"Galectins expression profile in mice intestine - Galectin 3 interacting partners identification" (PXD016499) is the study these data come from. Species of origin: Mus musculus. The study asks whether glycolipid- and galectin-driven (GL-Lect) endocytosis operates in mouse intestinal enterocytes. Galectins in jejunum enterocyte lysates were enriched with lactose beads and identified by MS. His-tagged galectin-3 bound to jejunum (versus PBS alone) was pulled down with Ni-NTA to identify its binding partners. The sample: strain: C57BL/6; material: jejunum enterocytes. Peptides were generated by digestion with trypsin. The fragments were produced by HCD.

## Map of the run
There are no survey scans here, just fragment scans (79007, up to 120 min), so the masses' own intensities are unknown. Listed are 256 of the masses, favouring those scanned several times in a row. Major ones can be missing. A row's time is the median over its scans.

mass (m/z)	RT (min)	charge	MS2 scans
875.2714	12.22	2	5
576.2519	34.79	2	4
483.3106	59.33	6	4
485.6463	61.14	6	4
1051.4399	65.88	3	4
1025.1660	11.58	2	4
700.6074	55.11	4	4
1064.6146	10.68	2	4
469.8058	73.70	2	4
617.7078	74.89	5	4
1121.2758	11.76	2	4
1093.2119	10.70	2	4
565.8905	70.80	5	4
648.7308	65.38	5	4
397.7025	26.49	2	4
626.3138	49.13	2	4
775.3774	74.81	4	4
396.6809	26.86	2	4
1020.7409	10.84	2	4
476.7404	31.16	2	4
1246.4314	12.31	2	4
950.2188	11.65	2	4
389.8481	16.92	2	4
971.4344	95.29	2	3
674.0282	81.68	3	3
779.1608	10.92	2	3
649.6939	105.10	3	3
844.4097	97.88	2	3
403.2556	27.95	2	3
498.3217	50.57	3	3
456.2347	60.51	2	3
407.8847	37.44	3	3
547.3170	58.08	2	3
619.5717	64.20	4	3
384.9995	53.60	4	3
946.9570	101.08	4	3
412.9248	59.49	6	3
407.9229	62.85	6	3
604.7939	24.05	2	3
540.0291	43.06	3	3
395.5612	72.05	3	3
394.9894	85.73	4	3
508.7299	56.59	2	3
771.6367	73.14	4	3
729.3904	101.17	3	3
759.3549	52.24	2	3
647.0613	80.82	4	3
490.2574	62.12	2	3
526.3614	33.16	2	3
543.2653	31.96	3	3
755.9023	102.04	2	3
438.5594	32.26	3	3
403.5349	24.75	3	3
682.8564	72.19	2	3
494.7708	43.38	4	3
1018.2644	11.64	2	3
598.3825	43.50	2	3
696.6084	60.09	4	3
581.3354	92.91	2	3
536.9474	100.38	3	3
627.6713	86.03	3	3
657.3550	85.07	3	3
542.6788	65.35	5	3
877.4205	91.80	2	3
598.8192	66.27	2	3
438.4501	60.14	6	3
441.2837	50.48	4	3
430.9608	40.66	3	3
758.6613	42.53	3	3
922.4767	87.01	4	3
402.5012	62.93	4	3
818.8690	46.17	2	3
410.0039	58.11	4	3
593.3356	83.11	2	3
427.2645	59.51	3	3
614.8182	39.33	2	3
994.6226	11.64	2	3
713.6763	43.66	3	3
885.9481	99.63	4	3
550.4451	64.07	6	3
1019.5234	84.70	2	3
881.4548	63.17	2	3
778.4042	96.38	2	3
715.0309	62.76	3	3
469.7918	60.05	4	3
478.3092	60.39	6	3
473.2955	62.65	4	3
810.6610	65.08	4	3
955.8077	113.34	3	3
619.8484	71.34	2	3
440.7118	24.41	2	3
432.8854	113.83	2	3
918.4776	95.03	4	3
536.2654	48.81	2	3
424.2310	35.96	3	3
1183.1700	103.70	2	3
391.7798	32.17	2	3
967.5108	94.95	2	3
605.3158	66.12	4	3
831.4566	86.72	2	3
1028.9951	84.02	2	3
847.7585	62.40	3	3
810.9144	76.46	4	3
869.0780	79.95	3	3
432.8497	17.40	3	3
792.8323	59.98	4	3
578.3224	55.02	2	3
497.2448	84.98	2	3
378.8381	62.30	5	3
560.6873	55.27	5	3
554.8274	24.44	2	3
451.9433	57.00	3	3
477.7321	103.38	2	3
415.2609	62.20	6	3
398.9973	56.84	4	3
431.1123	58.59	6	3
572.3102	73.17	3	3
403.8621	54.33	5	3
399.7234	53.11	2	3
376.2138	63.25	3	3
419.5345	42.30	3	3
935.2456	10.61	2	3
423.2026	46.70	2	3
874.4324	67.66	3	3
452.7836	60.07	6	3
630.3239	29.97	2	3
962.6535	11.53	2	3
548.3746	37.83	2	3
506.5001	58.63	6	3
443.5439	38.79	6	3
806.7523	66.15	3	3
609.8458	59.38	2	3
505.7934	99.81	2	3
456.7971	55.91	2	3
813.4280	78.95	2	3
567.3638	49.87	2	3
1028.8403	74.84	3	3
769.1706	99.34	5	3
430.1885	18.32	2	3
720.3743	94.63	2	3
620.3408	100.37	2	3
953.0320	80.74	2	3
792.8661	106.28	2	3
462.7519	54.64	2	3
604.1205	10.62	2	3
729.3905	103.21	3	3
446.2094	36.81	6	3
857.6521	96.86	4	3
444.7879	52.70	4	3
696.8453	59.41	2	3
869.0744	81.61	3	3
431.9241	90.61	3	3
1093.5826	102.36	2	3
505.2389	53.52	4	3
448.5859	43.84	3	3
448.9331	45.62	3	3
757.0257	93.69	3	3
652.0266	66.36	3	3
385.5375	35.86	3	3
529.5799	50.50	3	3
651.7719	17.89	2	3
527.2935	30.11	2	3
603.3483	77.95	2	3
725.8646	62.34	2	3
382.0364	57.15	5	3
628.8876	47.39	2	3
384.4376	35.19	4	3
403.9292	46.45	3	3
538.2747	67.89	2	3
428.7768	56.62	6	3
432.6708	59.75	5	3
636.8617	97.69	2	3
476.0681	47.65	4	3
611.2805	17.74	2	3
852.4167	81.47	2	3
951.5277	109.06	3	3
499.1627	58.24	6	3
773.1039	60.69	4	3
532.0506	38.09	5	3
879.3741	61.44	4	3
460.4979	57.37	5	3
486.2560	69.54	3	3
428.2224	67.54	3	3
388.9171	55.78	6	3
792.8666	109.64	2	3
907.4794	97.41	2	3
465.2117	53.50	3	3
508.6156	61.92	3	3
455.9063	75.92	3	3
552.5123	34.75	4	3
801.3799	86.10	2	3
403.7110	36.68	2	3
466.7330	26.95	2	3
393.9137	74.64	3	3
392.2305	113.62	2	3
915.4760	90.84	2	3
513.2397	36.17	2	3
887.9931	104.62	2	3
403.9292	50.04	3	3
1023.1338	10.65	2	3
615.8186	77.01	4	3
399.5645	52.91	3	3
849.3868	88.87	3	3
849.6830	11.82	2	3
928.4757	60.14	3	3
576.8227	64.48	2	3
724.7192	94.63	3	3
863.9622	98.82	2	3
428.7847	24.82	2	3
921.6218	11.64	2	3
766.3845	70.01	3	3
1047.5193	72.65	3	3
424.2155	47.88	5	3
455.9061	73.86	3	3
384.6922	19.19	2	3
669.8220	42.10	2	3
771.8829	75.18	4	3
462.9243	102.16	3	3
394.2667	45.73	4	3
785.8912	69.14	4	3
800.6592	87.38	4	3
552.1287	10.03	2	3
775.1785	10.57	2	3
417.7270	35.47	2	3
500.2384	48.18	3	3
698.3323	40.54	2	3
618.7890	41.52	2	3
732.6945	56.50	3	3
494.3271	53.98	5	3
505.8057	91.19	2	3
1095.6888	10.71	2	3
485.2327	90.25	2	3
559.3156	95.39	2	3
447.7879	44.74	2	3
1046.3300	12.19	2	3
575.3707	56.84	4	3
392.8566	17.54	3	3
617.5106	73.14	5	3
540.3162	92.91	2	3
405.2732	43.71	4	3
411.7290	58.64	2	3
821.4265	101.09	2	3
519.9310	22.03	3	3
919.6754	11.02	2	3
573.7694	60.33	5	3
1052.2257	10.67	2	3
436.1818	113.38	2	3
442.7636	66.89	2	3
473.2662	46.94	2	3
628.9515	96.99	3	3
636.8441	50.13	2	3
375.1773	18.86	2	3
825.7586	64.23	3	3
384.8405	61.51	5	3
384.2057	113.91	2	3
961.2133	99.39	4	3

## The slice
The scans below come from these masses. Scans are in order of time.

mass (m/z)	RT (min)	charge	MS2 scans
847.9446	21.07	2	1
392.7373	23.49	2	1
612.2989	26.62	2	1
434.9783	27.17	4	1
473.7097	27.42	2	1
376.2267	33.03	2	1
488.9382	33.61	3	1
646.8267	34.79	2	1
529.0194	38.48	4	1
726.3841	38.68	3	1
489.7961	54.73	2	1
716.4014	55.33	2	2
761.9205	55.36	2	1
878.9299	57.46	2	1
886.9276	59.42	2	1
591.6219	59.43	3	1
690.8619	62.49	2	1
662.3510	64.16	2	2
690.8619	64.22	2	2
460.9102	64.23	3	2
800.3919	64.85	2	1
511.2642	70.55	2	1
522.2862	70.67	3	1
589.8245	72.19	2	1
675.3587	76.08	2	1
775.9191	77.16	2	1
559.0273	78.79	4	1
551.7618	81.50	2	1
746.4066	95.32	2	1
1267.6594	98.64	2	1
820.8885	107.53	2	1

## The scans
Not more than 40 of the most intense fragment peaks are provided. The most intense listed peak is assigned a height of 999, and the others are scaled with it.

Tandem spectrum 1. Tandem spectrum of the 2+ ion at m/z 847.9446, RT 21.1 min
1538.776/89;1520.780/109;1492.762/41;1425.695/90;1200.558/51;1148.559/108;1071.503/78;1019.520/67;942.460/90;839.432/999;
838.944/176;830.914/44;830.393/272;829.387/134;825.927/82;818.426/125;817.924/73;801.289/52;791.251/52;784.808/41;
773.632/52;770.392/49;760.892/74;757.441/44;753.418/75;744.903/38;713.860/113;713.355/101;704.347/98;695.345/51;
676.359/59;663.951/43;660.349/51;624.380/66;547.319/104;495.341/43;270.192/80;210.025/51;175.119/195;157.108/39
Fragment assignments:
- y1 +R, 175.12
- y5, 547.32
- y6 +E, 676.36
- y8 +HE, 942.46
- y9 +E, 1071.50
- y10 +E, 1200.56
- y12 +PK, 1425.70
- y12^2, 713.36
- y13 +L, 1538.78
- b2 +RL, 270.19
- b4 +PK, 495.34
- b5 +E, 624.38
- b6 +E, 753.42
- b8 +HE, 1019.52
- b9 +E, 1148.56
- b12^2 +TSA, 704.35
- b13 +I, 1520.78
- b13^2, 760.89
- y1-18, 157.11
- b12-18^2, 695.35
- precursor-18^2, 838.94
- precursor-17^2, 839.43
- y12^2 iso1, 713.86
Assignment: RLPKEEHEETSAIR
P(correct): 0.99

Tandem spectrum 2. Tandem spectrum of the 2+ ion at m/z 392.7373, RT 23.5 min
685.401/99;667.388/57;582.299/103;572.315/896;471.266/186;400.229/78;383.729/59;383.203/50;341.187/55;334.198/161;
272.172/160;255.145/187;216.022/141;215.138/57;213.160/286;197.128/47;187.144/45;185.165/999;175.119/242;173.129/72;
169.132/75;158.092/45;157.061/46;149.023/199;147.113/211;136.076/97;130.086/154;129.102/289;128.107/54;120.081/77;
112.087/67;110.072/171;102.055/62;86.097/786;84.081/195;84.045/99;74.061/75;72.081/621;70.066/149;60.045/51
Fragment assignments:
- y1 +R, 175.12
- y2 +P, 272.17
- y3 +Q, 400.23
- y4 +A, 471.27
- y5 +T, 572.32
- y6 +L, 685.40
- b2 +VL, 213.16
- y1-17, 158.09
- y2-17, 255.15
- y3-17, 383.20
- y6-18, 667.39
- y6-18^2, 334.20
- a2, 185.17
- precursor-18^2, 383.73
- int. LT-28, 187.14
- int. LT-18, 197.13
- int. LT, 215.14
- P immonium, 70.07
- V immonium, 72.08
- T immonium, 74.06
- Q-17 immonium, 84.05
- L/I immonium, 86.10
- R-17 immonium, 112.09
Assignment: VLTAQPR
P(correct): 0.99

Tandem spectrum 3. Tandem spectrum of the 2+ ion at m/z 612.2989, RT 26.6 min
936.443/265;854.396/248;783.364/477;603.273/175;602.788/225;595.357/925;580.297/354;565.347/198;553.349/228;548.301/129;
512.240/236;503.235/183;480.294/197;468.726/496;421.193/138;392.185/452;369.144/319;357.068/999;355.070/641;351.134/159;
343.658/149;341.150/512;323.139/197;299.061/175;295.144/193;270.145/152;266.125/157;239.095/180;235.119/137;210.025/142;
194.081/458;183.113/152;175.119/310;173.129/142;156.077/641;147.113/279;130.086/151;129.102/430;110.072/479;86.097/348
Fragment assignments:
- y1 +K, 147.11
- y4 +PVH, 480.29
- y8, 936.44
- y8^2, 468.73
- y9^2 +S, 512.24
- y1-18, 129.10
- y1-17, 130.09
- y9-18^2, 503.24
- b2-18, 183.11
- b3-18, 270.15
- a2, 173.13
- L/I immonium, 86.10
- H immonium, 110.07
Assignment: LSSPEDDPVHK
P(correct): 0.90

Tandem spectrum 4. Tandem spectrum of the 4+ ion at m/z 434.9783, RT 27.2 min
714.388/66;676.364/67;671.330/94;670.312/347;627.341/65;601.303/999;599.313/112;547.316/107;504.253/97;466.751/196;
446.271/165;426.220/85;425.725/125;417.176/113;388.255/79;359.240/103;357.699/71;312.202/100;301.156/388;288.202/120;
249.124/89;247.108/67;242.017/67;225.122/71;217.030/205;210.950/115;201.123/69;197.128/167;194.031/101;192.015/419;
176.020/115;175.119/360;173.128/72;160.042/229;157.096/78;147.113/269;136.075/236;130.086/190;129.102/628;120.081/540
Compared with scan 1, the neutral mass is about 42.01 Da heavier. Recurring here: scan 1's y1, y5 and y6. Moved by the same mass: that scan's b2 to 312.20.
Fragment assignments:
- y1 +R, 175.12
- y2 +I, 288.20
- y3 +A, 359.24
- y4 +S, 446.27
- y5 +T, 547.32
- y6 +E, 676.36
- b2 +(ac)-RL, 312.20
- b7^2, 466.75
Assignment: (ac)-RLPKEEHEETSAIR
P(correct): 0.85
Close rivals: none of these - 0.15

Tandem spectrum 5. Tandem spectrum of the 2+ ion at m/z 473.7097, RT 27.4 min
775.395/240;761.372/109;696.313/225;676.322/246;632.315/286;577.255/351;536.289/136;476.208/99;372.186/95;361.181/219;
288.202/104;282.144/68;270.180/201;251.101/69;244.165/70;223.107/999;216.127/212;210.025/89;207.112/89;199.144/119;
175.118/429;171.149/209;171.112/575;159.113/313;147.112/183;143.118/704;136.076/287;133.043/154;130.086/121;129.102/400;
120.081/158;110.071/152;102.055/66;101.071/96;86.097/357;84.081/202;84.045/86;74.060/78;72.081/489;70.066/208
Fragment assignments:
- y1 +R, 175.12
- y2 +I, 288.20
- y4 +TM(ox), 536.29
- y5 +C(cam), 696.31
- b2 +SY, 251.10
- y5-64, 632.32
- a2, 223.11
- T immonium, 74.06
- L/I immonium, 86.10
- C(cam) immonium, 133.04
- Y immonium, 136.08
Assignment: SYC(cam)TM(ox)IR
P(correct): 0.95

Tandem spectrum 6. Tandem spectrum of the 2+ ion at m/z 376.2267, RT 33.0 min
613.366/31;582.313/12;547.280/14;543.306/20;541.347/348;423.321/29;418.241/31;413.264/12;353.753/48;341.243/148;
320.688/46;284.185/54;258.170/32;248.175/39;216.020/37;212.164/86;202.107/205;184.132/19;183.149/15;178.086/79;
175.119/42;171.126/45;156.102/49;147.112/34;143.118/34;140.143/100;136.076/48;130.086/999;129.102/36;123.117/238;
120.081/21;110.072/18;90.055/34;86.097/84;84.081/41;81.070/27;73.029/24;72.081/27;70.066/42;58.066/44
Fragment assignments: no ion series assigned
Assignment: no confident match

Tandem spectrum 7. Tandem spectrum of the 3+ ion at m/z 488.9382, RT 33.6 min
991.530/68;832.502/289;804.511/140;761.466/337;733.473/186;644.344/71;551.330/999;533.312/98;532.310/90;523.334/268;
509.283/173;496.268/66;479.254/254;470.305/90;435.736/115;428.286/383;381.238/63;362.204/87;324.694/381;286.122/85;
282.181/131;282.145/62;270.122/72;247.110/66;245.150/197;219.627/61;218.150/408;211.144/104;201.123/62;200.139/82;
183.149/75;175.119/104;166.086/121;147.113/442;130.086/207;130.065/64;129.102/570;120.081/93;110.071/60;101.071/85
Fragment assignments:
- y1 +K, 147.11
- y4 +PHQ, 509.28
- y9, 991.53
- y9^2, 496.27
- b2 +VM(ox), 247.11
- y1-18, 129.10
- y1-17, 130.09
- b3-64, 282.18
- Q immonium, 101.07
- H immonium, 110.07
Assignment: VM(ox)VKPGSIQPHQK
P(correct): 0.75
Close rivals: none of these - 0.25

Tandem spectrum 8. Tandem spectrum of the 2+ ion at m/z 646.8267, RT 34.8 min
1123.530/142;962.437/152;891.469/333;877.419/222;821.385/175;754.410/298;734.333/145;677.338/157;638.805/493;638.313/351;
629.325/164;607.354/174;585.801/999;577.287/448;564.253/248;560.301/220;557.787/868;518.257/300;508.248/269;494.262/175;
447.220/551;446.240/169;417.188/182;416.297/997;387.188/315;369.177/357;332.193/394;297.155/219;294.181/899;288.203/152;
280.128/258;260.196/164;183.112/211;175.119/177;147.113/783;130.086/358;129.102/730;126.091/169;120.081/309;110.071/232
Fragment assignments: no ion series assigned
Assignment: unassigned

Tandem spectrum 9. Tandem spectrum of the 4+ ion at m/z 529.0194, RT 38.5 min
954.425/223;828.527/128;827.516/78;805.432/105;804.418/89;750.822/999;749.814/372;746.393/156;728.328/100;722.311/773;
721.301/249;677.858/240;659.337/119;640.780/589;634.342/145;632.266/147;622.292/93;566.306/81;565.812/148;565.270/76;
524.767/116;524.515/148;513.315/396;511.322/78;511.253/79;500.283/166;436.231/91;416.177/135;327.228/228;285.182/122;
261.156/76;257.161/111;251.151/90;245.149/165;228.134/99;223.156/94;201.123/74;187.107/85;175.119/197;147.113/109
Fragment assignments:
- y1 +R, 175.12
- y9^2, 565.81
- y10^2 +H, 634.34
- y11^2 +S, 677.86
- y12^2 +H, 746.39
- y16^3, 659.34
- b5, 622.29
- precursor-18^4, 524.52
- precursor-17^4, 524.77
Assignment: HNQELHSHLSEEIDRLR
P(correct): 0.90

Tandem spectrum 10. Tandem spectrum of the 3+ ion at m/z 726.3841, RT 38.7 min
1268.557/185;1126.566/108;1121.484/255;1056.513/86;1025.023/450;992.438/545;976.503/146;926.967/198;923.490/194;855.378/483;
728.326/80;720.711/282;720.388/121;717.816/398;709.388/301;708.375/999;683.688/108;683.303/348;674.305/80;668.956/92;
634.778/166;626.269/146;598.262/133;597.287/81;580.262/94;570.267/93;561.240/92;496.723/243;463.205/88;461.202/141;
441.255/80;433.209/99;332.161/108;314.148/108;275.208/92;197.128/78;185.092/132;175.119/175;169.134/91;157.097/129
Fragment assignments:
- y2 +KK, 275.21
- y7, 923.49
- y15^2, 926.97
- y16^2 +V, 976.50
- y17^2 +P, 1025.02
- y17^3, 683.69
- b10, 1126.57
- precursor-18^3, 720.39
- precursor-17^3, 720.71
Assignment: KPVAELTEEEKYDQELKK
P(correct): 0.90

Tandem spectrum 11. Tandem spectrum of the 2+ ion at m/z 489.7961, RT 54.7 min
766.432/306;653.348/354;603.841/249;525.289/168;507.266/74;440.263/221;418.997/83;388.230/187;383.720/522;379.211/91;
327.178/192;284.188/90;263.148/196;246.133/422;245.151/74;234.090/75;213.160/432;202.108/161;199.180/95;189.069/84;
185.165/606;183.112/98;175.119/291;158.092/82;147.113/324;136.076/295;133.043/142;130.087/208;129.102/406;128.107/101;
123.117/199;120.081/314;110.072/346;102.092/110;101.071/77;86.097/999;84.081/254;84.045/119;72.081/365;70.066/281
Fragment assignments:
- y1 +R, 175.12
- y4 +GVG, 388.23
- y5 +H, 525.29
- y5^2, 263.15
- y7 +GA, 653.35
- y7^2, 327.18
- y8 +L, 766.43
- y8^2, 383.72
- y9^2 +L, 440.26
- b2 +VL, 213.16
- y1-17, 158.09
- a2, 185.17
- int. LGAH, 379.21
- V immonium, 72.08
- L/I immonium, 86.10
- H immonium, 110.07
Assignment: VLLGAHGVGR
P(correct): 0.99

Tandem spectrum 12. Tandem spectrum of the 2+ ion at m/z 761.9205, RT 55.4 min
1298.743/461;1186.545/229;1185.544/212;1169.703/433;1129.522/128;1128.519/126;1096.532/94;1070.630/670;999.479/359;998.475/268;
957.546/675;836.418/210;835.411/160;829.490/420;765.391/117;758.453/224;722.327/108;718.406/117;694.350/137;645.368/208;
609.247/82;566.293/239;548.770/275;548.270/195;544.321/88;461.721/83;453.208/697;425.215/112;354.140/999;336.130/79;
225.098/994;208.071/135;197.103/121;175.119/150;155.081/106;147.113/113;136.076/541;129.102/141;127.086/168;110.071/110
Fragment assignments:
- y1 +R, 175.12
- y5, 544.32
- y6 +T, 645.37
- y7 +L, 758.45
- y8 +A, 829.49
- y9 +Q, 957.55
- y10 +I, 1070.63
- y11 +V, 1169.70
- y12 +E, 1298.74
- y13^2 +H, 718.41
- b2 +SH, 225.10
- b3 +E, 354.14
- b4 +V, 453.21
- b5 +I, 566.29
- b6 +Q, 694.35
- b7 +A, 765.39
- b3-18, 336.13
- a2, 197.10
- a4, 425.22
- H immonium, 110.07
Assignment: SHEVIQALTAQGIR
P(correct): 0.99

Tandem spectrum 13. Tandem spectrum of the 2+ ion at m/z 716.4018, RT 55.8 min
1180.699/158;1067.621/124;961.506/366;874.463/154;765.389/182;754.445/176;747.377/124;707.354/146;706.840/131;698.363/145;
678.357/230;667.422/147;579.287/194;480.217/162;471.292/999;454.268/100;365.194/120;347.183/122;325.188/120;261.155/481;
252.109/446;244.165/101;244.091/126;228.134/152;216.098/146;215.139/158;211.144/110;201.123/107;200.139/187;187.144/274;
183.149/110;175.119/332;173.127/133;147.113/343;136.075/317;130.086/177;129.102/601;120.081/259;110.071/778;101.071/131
Fragment assignments:
- y1 +K, 147.11
- y2 +N, 261.16
- y4 +PI, 471.29
- y6 +PV, 667.42
- y7 +S, 754.45
- y10 +DVV, 1067.62
- y11 +L, 1180.70
- b2 +HN, 252.11
- b3 +L, 365.19
- b4 +D, 480.22
- b5 +V, 579.29
- b6 +V, 678.36
- b7 +S, 765.39
- b9 +PV, 961.51
- y1-18, 129.10
- y1-17, 130.09
- y4-17, 454.27
- b3-18, 347.18
- b7-18, 747.38
- int. PI-28, 183.15
- int. NL-28, 200.14
- int. PI, 211.14
- int. NL, 228.13
- int. PIN, 325.19
- H immonium, 110.07
Assignment: HNLDVVSPVPINK
P(correct): 0.99

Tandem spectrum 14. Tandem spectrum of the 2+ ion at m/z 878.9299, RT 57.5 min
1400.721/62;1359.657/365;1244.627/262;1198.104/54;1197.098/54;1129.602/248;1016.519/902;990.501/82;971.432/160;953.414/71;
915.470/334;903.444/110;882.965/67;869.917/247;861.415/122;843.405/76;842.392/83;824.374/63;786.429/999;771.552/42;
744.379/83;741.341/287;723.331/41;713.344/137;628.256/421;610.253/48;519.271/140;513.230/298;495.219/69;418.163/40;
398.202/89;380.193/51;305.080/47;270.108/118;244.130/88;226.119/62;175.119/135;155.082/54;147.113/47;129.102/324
Fragment assignments:
- y1 +R, 175.12
- y4 +C(cam)AL, 519.27
- y7 +PAV, 786.43
- y8 +E, 915.47
- y9 +T, 1016.52
- y10 +I, 1129.60
- y11 +D, 1244.63
- y12 +D, 1359.66
- y13^2 +K, 744.38
- b2 +(+26)-AG, 155.08
- b3 +D, 270.11
- b4 +K, 398.20
- b5 +D, 513.23
- b6 +D, 628.26
- b7 +I, 741.34
- b8 +T, 842.39
- b9 +E, 971.43
- b4-18, 380.19
- b5-18, 495.22
- b7-18, 723.33
- b8-18, 824.37
- b9-18, 953.41
- a7, 713.34
- precursor-18^2, 869.92
- int. DK, 244.13
Assignment: (+26)-AGDKDDITEPAVC(cam)ALR
P(correct): 0.80
Close rivals: none of these - 0.20

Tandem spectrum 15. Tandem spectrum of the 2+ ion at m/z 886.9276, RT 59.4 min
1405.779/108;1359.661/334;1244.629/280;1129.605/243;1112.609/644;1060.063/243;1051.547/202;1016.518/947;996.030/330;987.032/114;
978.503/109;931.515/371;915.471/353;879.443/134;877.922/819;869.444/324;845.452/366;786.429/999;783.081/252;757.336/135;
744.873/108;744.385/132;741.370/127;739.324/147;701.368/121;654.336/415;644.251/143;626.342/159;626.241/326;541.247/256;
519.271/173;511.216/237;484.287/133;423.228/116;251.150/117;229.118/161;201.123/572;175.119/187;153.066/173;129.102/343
Fragment assignments:
- y1 +R, 175.12
- y4 +C(cam)AL, 519.27
- y7 +PAV, 786.43
- y8 +E, 915.47
- y9 +T, 1016.52
- y10 +I, 1129.61
- y11 +D, 1244.63
- y12 +D, 1359.66
- y13^2 +K, 744.39
- b6, 644.25
- b7 +I, 757.34
- b2-18, 153.07
- b5-18, 511.22
- b6-18, 626.24
- b7-18, 739.32
- precursor-18^2, 877.92
- int. DI-28, 201.12
- int. DI, 229.12
Assignment: (ac)-AGDKDDITEPAVC(cam)ALR
P(correct): 0.85
Close rivals: none of these - 0.15

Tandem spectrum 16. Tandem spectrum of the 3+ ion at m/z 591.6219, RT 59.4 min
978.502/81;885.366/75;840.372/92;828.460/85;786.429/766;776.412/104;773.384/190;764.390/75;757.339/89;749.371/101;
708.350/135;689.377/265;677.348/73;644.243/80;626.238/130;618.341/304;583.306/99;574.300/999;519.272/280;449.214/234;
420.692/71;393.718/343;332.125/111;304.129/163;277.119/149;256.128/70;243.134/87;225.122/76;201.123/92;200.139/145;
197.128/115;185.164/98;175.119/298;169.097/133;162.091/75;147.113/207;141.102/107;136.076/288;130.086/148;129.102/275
Fragment assignments:
- y1 +R, 175.12
- y4 +C(cam)AL, 519.27
- y5 +V, 618.34
- y6 +A, 689.38
- y7 +P, 786.43
- y7^2, 393.72
- b7, 757.34
- b6-18, 626.24
- b8-18, 840.37
- b8-18^2, 420.69
Assignment: (ac)-AGDKDDITEPAVC(cam)ALR
P(correct): 0.40
Close rivals: none of these - 0.60

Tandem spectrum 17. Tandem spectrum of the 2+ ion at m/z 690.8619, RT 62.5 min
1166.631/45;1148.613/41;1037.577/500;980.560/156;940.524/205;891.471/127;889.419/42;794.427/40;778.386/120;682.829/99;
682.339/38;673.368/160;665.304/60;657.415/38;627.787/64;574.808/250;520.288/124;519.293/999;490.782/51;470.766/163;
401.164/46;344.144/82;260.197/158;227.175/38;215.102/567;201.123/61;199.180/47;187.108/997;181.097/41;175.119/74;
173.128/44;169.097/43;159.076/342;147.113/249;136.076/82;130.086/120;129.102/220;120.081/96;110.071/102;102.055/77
Fragment assignments:
- y1 +K, 147.11
- y2 +L, 260.20
- y7, 940.52
- y7^2, 470.77
- y8 +P, 1037.58
- y8^2, 519.29
- b2 +DV, 215.10
- b3 +E, 344.14
- y1-18, 129.10
- y1-17, 130.09
- y9-18, 1148.61
- y9-18^2, 574.81
- a2, 187.11
- int. IL-28, 199.18
- int. IL, 227.18
- int. PPEH(cam)F, 665.30
- int. PPEH(cam)FI, 778.39
- E immonium, 102.06
- H immonium, 110.07
- F immonium, 120.08
Assignment: DVEPPEH(cam)FILK
P(correct): 0.40
Close rivals: DVEPPE(cam)HFILK - 0.35; none of these - 0.25

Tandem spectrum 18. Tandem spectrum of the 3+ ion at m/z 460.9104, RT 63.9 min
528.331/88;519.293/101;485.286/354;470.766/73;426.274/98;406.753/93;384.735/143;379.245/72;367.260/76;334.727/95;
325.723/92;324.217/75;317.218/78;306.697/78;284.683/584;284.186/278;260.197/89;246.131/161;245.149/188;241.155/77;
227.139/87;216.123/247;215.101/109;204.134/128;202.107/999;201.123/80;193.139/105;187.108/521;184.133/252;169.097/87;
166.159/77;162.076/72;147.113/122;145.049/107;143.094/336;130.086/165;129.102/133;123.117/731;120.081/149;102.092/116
Fragment assignments:
- y1 +K, 147.11
- y2 +L, 260.20
- y7^2, 470.77
- y8^2 +P, 519.29
- b2 +DV, 215.10
- y1-18, 129.10
- y1-17, 130.09
- a2, 187.11
- F immonium, 120.08
Assignment: DVEPPEH(cam)FILK
P(correct): 0.45
Close rivals: DVEPPE(cam)HFILK - 0.25; none of these - 0.30

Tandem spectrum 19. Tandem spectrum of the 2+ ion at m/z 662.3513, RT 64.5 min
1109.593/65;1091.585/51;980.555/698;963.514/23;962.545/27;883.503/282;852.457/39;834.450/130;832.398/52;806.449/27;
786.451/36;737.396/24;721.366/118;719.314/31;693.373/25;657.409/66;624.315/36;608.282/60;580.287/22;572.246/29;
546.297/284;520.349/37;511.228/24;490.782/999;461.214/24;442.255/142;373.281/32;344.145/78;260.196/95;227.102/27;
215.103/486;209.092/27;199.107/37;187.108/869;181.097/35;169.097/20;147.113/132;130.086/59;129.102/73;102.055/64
Fragment assignments:
- y1 +K, 147.11
- y2 +L, 260.20
- y3 +I, 373.28
- y4 +F, 520.35
- y5 +H, 657.41
- y6 +E, 786.45
- y7 +P, 883.50
- y7^2, 442.26
- y8 +P, 980.56
- y8^2, 490.78
- y9 +E, 1109.59
- b2 +DV, 215.10
- b3 +E, 344.15
- y1-18, 129.10
- y1-17, 130.09
- y8-18, 962.55
- y9-18, 1091.59
- y9-18^2, 546.30
- b10-18^2, 580.29
- a2, 187.11
- int. EP-28, 199.11
- int. EP-18, 209.09
- int. EP, 227.10
- int. PPEH, 461.21
- int. PEHF, 511.23
- int. PPEHF, 608.28
- int. PEHFI, 624.32
- int. PPEHFI, 721.37
- int. PEHFIL, 737.40
- E immonium, 102.06
Assignment: DVEPPEHFILK
P(correct): 0.99

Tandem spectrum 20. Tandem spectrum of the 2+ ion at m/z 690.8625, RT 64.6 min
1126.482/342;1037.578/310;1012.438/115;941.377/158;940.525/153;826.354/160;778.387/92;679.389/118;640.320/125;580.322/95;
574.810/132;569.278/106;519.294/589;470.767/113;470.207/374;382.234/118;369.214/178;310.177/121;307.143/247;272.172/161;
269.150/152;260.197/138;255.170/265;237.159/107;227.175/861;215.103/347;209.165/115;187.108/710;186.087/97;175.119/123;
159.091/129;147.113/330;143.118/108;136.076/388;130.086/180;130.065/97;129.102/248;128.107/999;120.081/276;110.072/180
Fragment assignments:
- y1 +K, 147.11
- y2 +L, 260.20
- y7, 940.53
- y7^2, 470.77
- y8 +P, 1037.58
- y8^2, 519.29
- b2 +DV, 215.10
- y1-18, 129.10
- y1-17, 130.09
- y9-18^2, 574.81
- a2, 187.11
- int. PPEH(cam)FI, 778.39
- H immonium, 110.07
- F immonium, 120.08
Assignment: DVEPPEH(cam)FILK
P(correct): 0.50
Close rivals: DVEPPE(cam)HFILK - 0.25; none of these - 0.25

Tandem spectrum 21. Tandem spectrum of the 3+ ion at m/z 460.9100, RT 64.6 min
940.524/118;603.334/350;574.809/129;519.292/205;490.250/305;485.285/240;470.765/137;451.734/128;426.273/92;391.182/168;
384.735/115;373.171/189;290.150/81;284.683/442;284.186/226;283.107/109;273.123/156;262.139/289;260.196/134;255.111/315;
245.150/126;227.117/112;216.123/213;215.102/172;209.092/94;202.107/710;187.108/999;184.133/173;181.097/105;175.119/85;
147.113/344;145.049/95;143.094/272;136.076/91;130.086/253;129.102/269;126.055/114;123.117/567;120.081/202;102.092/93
Fragment assignments:
- y1 +K, 147.11
- y2 +L, 260.20
- y7, 940.52
- y7^2, 470.77
- y8^2 +P, 519.29
- b2 +DV, 215.10
- y1-18, 129.10
- y1-17, 130.09
- y9-18^2, 574.81
- a2, 187.11
- F immonium, 120.08
Assignment: DVEPPEH(cam)FILK
P(correct): 0.50
Close rivals: DVEPPE(cam)HFILK - 0.25; none of these - 0.25

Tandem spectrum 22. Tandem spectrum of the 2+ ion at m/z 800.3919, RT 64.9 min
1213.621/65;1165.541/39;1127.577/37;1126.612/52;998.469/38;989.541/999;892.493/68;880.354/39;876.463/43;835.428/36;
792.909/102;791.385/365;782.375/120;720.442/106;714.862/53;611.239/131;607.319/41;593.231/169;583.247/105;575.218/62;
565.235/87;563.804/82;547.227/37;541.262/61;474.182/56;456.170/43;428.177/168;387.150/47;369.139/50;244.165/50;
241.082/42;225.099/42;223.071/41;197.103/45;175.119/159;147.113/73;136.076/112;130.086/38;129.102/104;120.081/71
Fragment assignments:
- y1 +R, 175.12
- y6, 720.44
- y8 +GD, 892.49
- y9 +P, 989.54
- y10 +H, 1126.61
- y10^2, 563.80
- y11 +S, 1213.62
- y11^2, 607.32
- y13^2 +SQ, 714.86
- b3 +(ac)-ESQ, 387.15
- b4 +S, 474.18
- b5 +H, 611.24
- b8 +PGD, 880.35
- b2-18, 241.08
- b3-18, 369.14
- b4-18, 456.17
- b5-18, 593.23
- a5, 583.25
- precursor-18^2, 791.39
- int. SH-28, 197.10
- int. SH, 225.10
- F immonium, 120.08
Assignment: (ac)-ESQSHPGDFVLSVR
P(correct): 0.85
Close rivals: none of these - 0.15

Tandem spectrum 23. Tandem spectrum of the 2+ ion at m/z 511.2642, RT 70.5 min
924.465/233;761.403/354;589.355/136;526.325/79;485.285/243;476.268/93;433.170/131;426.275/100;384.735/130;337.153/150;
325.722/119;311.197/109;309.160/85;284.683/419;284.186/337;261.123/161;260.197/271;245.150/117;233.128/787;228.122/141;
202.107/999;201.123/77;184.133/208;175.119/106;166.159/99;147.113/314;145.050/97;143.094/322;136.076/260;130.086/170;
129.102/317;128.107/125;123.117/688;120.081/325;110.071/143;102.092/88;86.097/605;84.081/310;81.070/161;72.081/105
Fragment assignments:
- y1 +K, 147.11
- y2 +L, 260.20
- y4 +SE, 476.27
- y5 +I, 589.36
- y7 +GD, 761.40
- y8 +Y, 924.47
- b2 +PY, 261.12
- b4 +GD, 433.17
- y1-18, 129.10
- y1-17, 130.09
- a2, 233.13
- K-17 immonium, 84.08
- L/I immonium, 86.10
- Y immonium, 136.08
Assignment: PYGDISELK
P(correct): 0.99

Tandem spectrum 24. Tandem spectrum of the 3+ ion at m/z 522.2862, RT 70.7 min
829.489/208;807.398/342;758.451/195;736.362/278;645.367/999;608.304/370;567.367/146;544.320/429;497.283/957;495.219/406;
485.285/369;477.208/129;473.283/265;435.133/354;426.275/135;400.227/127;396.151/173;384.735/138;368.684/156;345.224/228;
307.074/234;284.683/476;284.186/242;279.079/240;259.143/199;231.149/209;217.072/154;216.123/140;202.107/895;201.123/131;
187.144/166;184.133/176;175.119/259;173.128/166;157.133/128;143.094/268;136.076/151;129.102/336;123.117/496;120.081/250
Relative to scan 12, this peptide measures about 42.01 Da heavier. The peaks in common include scan 12's y1, y5, y6, y7 and y8. Moved by the same mass: that scan's b3 to 396.15, b4 to 495.22, b5 to 608.30, b6 to 736.36, b7 to 807.40.
Fragment assignments:
- y1 +R, 175.12
- y3 +GI, 345.22
- y4 +Q, 473.28
- y5 +A, 544.32
- y6 +T, 645.37
- y7 +L, 758.45
- y8 +A, 829.49
- b3 +(ac)-SHE, 396.15
- b4 +V, 495.22
- b5 +I, 608.30
- b6 +Q, 736.36
- b6^2, 368.68
- b7 +A, 807.40
- b4-18, 477.21
Assignment: (ac)-SHEVIQALTAQGIR
P(correct): 0.85
Close rivals: none of these - 0.15

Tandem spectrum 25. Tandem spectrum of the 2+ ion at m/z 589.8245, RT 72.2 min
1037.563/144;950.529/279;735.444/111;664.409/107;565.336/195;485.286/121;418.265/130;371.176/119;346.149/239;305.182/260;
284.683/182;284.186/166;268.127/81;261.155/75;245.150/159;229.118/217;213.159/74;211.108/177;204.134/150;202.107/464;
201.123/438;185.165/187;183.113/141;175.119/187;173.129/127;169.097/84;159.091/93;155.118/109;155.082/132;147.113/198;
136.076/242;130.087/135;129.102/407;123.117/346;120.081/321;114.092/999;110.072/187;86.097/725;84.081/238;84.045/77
Fragment assignments:
- y1 +K, 147.11
- y2 +G, 204.13
- y3 +T, 305.18
- y4 +I, 418.27
- y5 +F, 565.34
- y6 +V, 664.41
- y7 +A, 735.44
- y10 +GGT, 950.53
- y11 +S, 1037.56
- b2 +(ac)-VS, 229.12
- y1-18, 129.10
- y1-17, 130.09
- b2-18, 211.11
- b3-18, 268.13
- a1, 114.09
- a2, 201.12
- K-17 immonium, 84.08
- L/I immonium, 86.10
- F immonium, 120.08
Assignment: (ac)-VSGGTAVFITGK
P(correct): 0.85
Close rivals: none of these - 0.15

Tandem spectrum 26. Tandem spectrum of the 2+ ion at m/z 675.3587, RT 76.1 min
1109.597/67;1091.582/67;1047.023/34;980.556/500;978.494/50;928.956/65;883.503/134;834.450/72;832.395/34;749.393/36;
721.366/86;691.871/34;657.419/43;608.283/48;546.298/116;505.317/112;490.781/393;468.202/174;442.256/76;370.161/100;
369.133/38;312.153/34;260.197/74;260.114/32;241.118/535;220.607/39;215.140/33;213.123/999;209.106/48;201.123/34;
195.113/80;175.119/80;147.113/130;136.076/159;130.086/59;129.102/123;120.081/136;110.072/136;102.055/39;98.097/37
Compared with scan 19, the neutral mass is about 26.01 Da heavier. Shared peaks include scan 19's y1, y2, y7, y7^2, y8, y8^2 and y9. Shifted by that mass: that scan's b2 to 241.12, b3 to 370.16.
Fragment assignments:
- y1 +K, 147.11
- y2 +L, 260.20
- y7, 883.50
- y7^2, 442.26
- y8 +P, 980.56
- y8^2, 490.78
- y9 +E, 1109.60
- b2 +(+26)-DV, 241.12
- b3 +E, 370.16
- y1-18, 129.10
- y1-17, 130.09
- y9-18, 1091.58
- y9-18^2, 546.30
- a2, 213.12
- int. PP, 195.11
- int. PPEHF, 608.28
- int. PPEHFI, 721.37
- E immonium, 102.06
- H immonium, 110.07
- F immonium, 120.08
Assignment: (+26)-DVEPPEHFILK
P(correct): 0.75
Close rivals: none of these - 0.25

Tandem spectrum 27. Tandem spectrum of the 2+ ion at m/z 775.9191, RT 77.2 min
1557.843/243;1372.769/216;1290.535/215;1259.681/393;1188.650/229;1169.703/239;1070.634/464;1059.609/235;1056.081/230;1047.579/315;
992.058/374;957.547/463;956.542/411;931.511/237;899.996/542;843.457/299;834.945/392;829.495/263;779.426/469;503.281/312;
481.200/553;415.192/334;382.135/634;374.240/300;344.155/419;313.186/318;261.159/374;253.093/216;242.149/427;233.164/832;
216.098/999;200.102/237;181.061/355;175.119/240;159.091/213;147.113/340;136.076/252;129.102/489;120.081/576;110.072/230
Fragment assignments:
- y1 +R, 175.12
- y8, 829.50
- y9 +Q, 957.55
- y10 +I, 1070.63
- y11 +V, 1169.70
- b2 +(fo)-SH, 253.09
- b3 +E, 382.14
- b4 +V, 481.20
- int. IQA, 313.19
- H immonium, 110.07
Assignment: (fo)-SHEVIQALTAQGIR
P(correct): 0.30
Close rivals: S(fo)HEVIQALTAQGIR - 0.10; none of these - 0.60

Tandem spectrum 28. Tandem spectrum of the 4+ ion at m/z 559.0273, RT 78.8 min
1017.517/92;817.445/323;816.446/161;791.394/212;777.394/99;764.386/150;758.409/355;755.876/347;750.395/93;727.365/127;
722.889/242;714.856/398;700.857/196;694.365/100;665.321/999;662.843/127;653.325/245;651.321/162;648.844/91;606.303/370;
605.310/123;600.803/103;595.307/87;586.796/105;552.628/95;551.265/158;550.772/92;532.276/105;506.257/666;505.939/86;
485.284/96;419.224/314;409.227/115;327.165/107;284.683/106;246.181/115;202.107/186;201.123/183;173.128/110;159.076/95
Fragment assignments: no ion series assigned
Assignment: unassigned

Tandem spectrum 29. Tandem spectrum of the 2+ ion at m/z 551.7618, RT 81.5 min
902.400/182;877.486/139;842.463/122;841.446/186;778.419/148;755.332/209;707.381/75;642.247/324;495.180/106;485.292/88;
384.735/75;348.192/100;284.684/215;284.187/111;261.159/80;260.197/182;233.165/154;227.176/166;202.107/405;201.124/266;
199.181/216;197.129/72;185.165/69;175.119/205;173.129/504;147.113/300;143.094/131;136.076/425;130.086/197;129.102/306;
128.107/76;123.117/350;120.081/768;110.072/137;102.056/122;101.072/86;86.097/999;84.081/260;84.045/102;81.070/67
Fragment assignments:
- y1 +R, 175.12
- y3 +C(cam)C(cam), 495.18
- y4 +F, 642.25
- y5 +L, 755.33
- y6 +F, 902.40
- b2 +SL, 201.12
- b3 +F, 348.19
- a2, 173.13
- int. LF-28, 233.17
- int. LF, 261.16
- L/I immonium, 86.10
- F immonium, 120.08
Assignment: SLFLFC(cam)C(cam)R
P(correct): 0.85
Close rivals: none of these - 0.15

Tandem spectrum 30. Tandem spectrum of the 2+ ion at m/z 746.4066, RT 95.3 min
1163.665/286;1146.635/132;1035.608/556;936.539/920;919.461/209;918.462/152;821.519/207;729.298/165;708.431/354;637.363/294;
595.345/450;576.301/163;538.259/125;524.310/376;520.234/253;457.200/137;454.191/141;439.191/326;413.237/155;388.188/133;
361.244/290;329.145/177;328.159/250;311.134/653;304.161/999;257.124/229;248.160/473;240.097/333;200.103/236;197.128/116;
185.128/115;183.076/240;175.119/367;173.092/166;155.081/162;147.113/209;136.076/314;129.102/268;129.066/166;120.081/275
Fragment assignments:
- y1 +K, 147.11
- y2 +T, 248.16
- y3 +I, 361.24
- y4 +Y, 524.31
- y5 +A, 595.35
- y6 +L, 708.43
- y7 +L, 821.52
- y8 +D, 936.54
- y9 +V, 1035.61
- y10 +Q, 1163.67
- b3 +EAQ, 329.15
- b4 +Q, 457.20
- y1-18, 129.10
- y10-17, 1146.64
- y11-18^2, 637.36
- b2-18, 183.08
- b3-18, 311.13
- b4-18, 439.19
- b5-18, 538.26
- a2, 173.09
- int. LA, 185.13
- int. AQ, 200.10
- int. QQ, 257.12
- int. AQQ, 328.16
- int. DLLA, 413.24
- Y immonium, 136.08
Assignment: EAQQVDLLAYITK
P(correct): 0.99

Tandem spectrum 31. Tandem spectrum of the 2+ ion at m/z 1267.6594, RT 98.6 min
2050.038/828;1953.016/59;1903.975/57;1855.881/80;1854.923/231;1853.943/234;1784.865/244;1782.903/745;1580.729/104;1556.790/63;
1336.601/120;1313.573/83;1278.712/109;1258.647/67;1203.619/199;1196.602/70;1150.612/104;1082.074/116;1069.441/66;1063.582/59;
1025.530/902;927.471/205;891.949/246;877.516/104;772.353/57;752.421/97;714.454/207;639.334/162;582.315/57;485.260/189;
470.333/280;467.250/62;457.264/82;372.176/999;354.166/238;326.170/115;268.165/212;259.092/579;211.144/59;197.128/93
Fragment assignments:
- y4, 470.33
- y6 +PF, 714.45
- y7 +Y, 877.52
- y9 +GE, 1063.58
- y10 +S, 1150.61
- y11 +K, 1278.71
- y13 +YD, 1556.79
- y15 +PE, 1782.90
- y15^2, 891.95
- y16 +A, 1853.94
- y16^2, 927.47
- y17 +V, 1953.02
- y18 +P, 2050.04
- y18^2, 1025.53
- y19^2 +I, 1082.07
- b2 +EE, 259.09
- b3 +I, 372.18
- b4 +I, 485.26
- b5 +P, 582.32
- b7 +VA, 752.42
- b3-18, 354.17
- b4-18, 467.25
- a4, 457.26
- precursor-18^2, 1258.65
- int. PV, 197.13
- int. IP, 211.14
- int. PVA, 268.17
Assignment: EEIIPVAPEYDKSGEYPFPLIK
P(correct): 0.99

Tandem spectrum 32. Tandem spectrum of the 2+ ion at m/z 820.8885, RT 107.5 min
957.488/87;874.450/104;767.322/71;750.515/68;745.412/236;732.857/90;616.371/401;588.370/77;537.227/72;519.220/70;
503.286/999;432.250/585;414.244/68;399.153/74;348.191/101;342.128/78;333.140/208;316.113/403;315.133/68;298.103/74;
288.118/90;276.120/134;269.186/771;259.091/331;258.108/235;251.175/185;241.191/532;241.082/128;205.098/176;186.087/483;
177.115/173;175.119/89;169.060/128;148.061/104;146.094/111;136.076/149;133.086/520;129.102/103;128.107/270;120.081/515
Fragment assignments:
- y1 +E, 148.06
- y2 +Q, 276.12
- y3 +G, 333.14
- y5 +GF, 537.23
- y7 +TE, 767.32
- b2 +(ac)-LL, 269.19
- b3 +Y, 432.25
- b4 +A, 503.29
- b5 +I, 616.37
- b6 +E, 745.41
- b7 +E, 874.45
- y2-18, 258.11
- y2-17, 259.09
- y3-18, 315.13
- y3-17, 316.11
- y5-18, 519.22
- b2-18, 251.18
- b3-18, 414.24
- b8-18, 957.49
- a1, 128.11
- a2, 241.19
- int. GQ, 186.09
- int. GF, 205.10
- int. TEG, 288.12
- int. LYA, 348.19
- F immonium, 120.08
- Y immonium, 136.08
Assignment: (ac)-LLYAIEETEGFGQE
P(correct): 0.90

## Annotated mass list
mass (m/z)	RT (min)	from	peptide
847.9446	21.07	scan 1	RLPKEEHEETSAIR
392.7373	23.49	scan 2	VLTAQPR
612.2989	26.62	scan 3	LSSPEDDPVHK
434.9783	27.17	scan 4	(ac)-RLPKEEHEETSAIR
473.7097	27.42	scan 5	SYC(cam)TM(ox)IR
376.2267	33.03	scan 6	no label
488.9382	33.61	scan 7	VM(ox)VKPGSIQPHQK (uncertain)
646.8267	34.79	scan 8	no label
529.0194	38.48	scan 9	HNQELHSHLSEEIDRLR
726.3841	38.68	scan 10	KPVAELTEEEKYDQELKK
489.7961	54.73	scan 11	VLLGAHGVGR
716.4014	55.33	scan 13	HNLDVVSPVPINK
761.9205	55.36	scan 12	SHEVIQALTAQGIR
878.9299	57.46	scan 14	(+26)-AGDKDDITEPAVC(cam)ALR (uncertain)
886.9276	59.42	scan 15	(ac)-AGDKDDITEPAVC(cam)ALR
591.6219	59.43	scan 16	(ac)-AGDKDDITEPAVC(cam)ALR (only a guess)
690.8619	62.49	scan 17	DVEPPEH(cam)FILK (only a guess)
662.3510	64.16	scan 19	DVEPPEHFILK
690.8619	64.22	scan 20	DVEPPEH(cam)FILK (only a guess)
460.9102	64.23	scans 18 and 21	DVEPPEH(cam)FILK (only a guess)
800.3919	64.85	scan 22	(ac)-ESQSHPGDFVLSVR
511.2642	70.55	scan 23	PYGDISELK
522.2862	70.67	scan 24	(ac)-SHEVIQALTAQGIR
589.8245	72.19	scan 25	(ac)-VSGGTAVFITGK
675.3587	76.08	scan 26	(+26)-DVEPPEHFILK (uncertain)
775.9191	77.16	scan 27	(fo)-SHEVIQALTAQGIR (only a guess)
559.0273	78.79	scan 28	no label
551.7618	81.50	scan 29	SLFLFC(cam)C(cam)R
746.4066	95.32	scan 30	EAQQVDLLAYITK
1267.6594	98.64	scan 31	EEIIPVAPEYDKSGEYPFPLIK
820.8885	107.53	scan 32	(ac)-LLYAIEETEGFGQE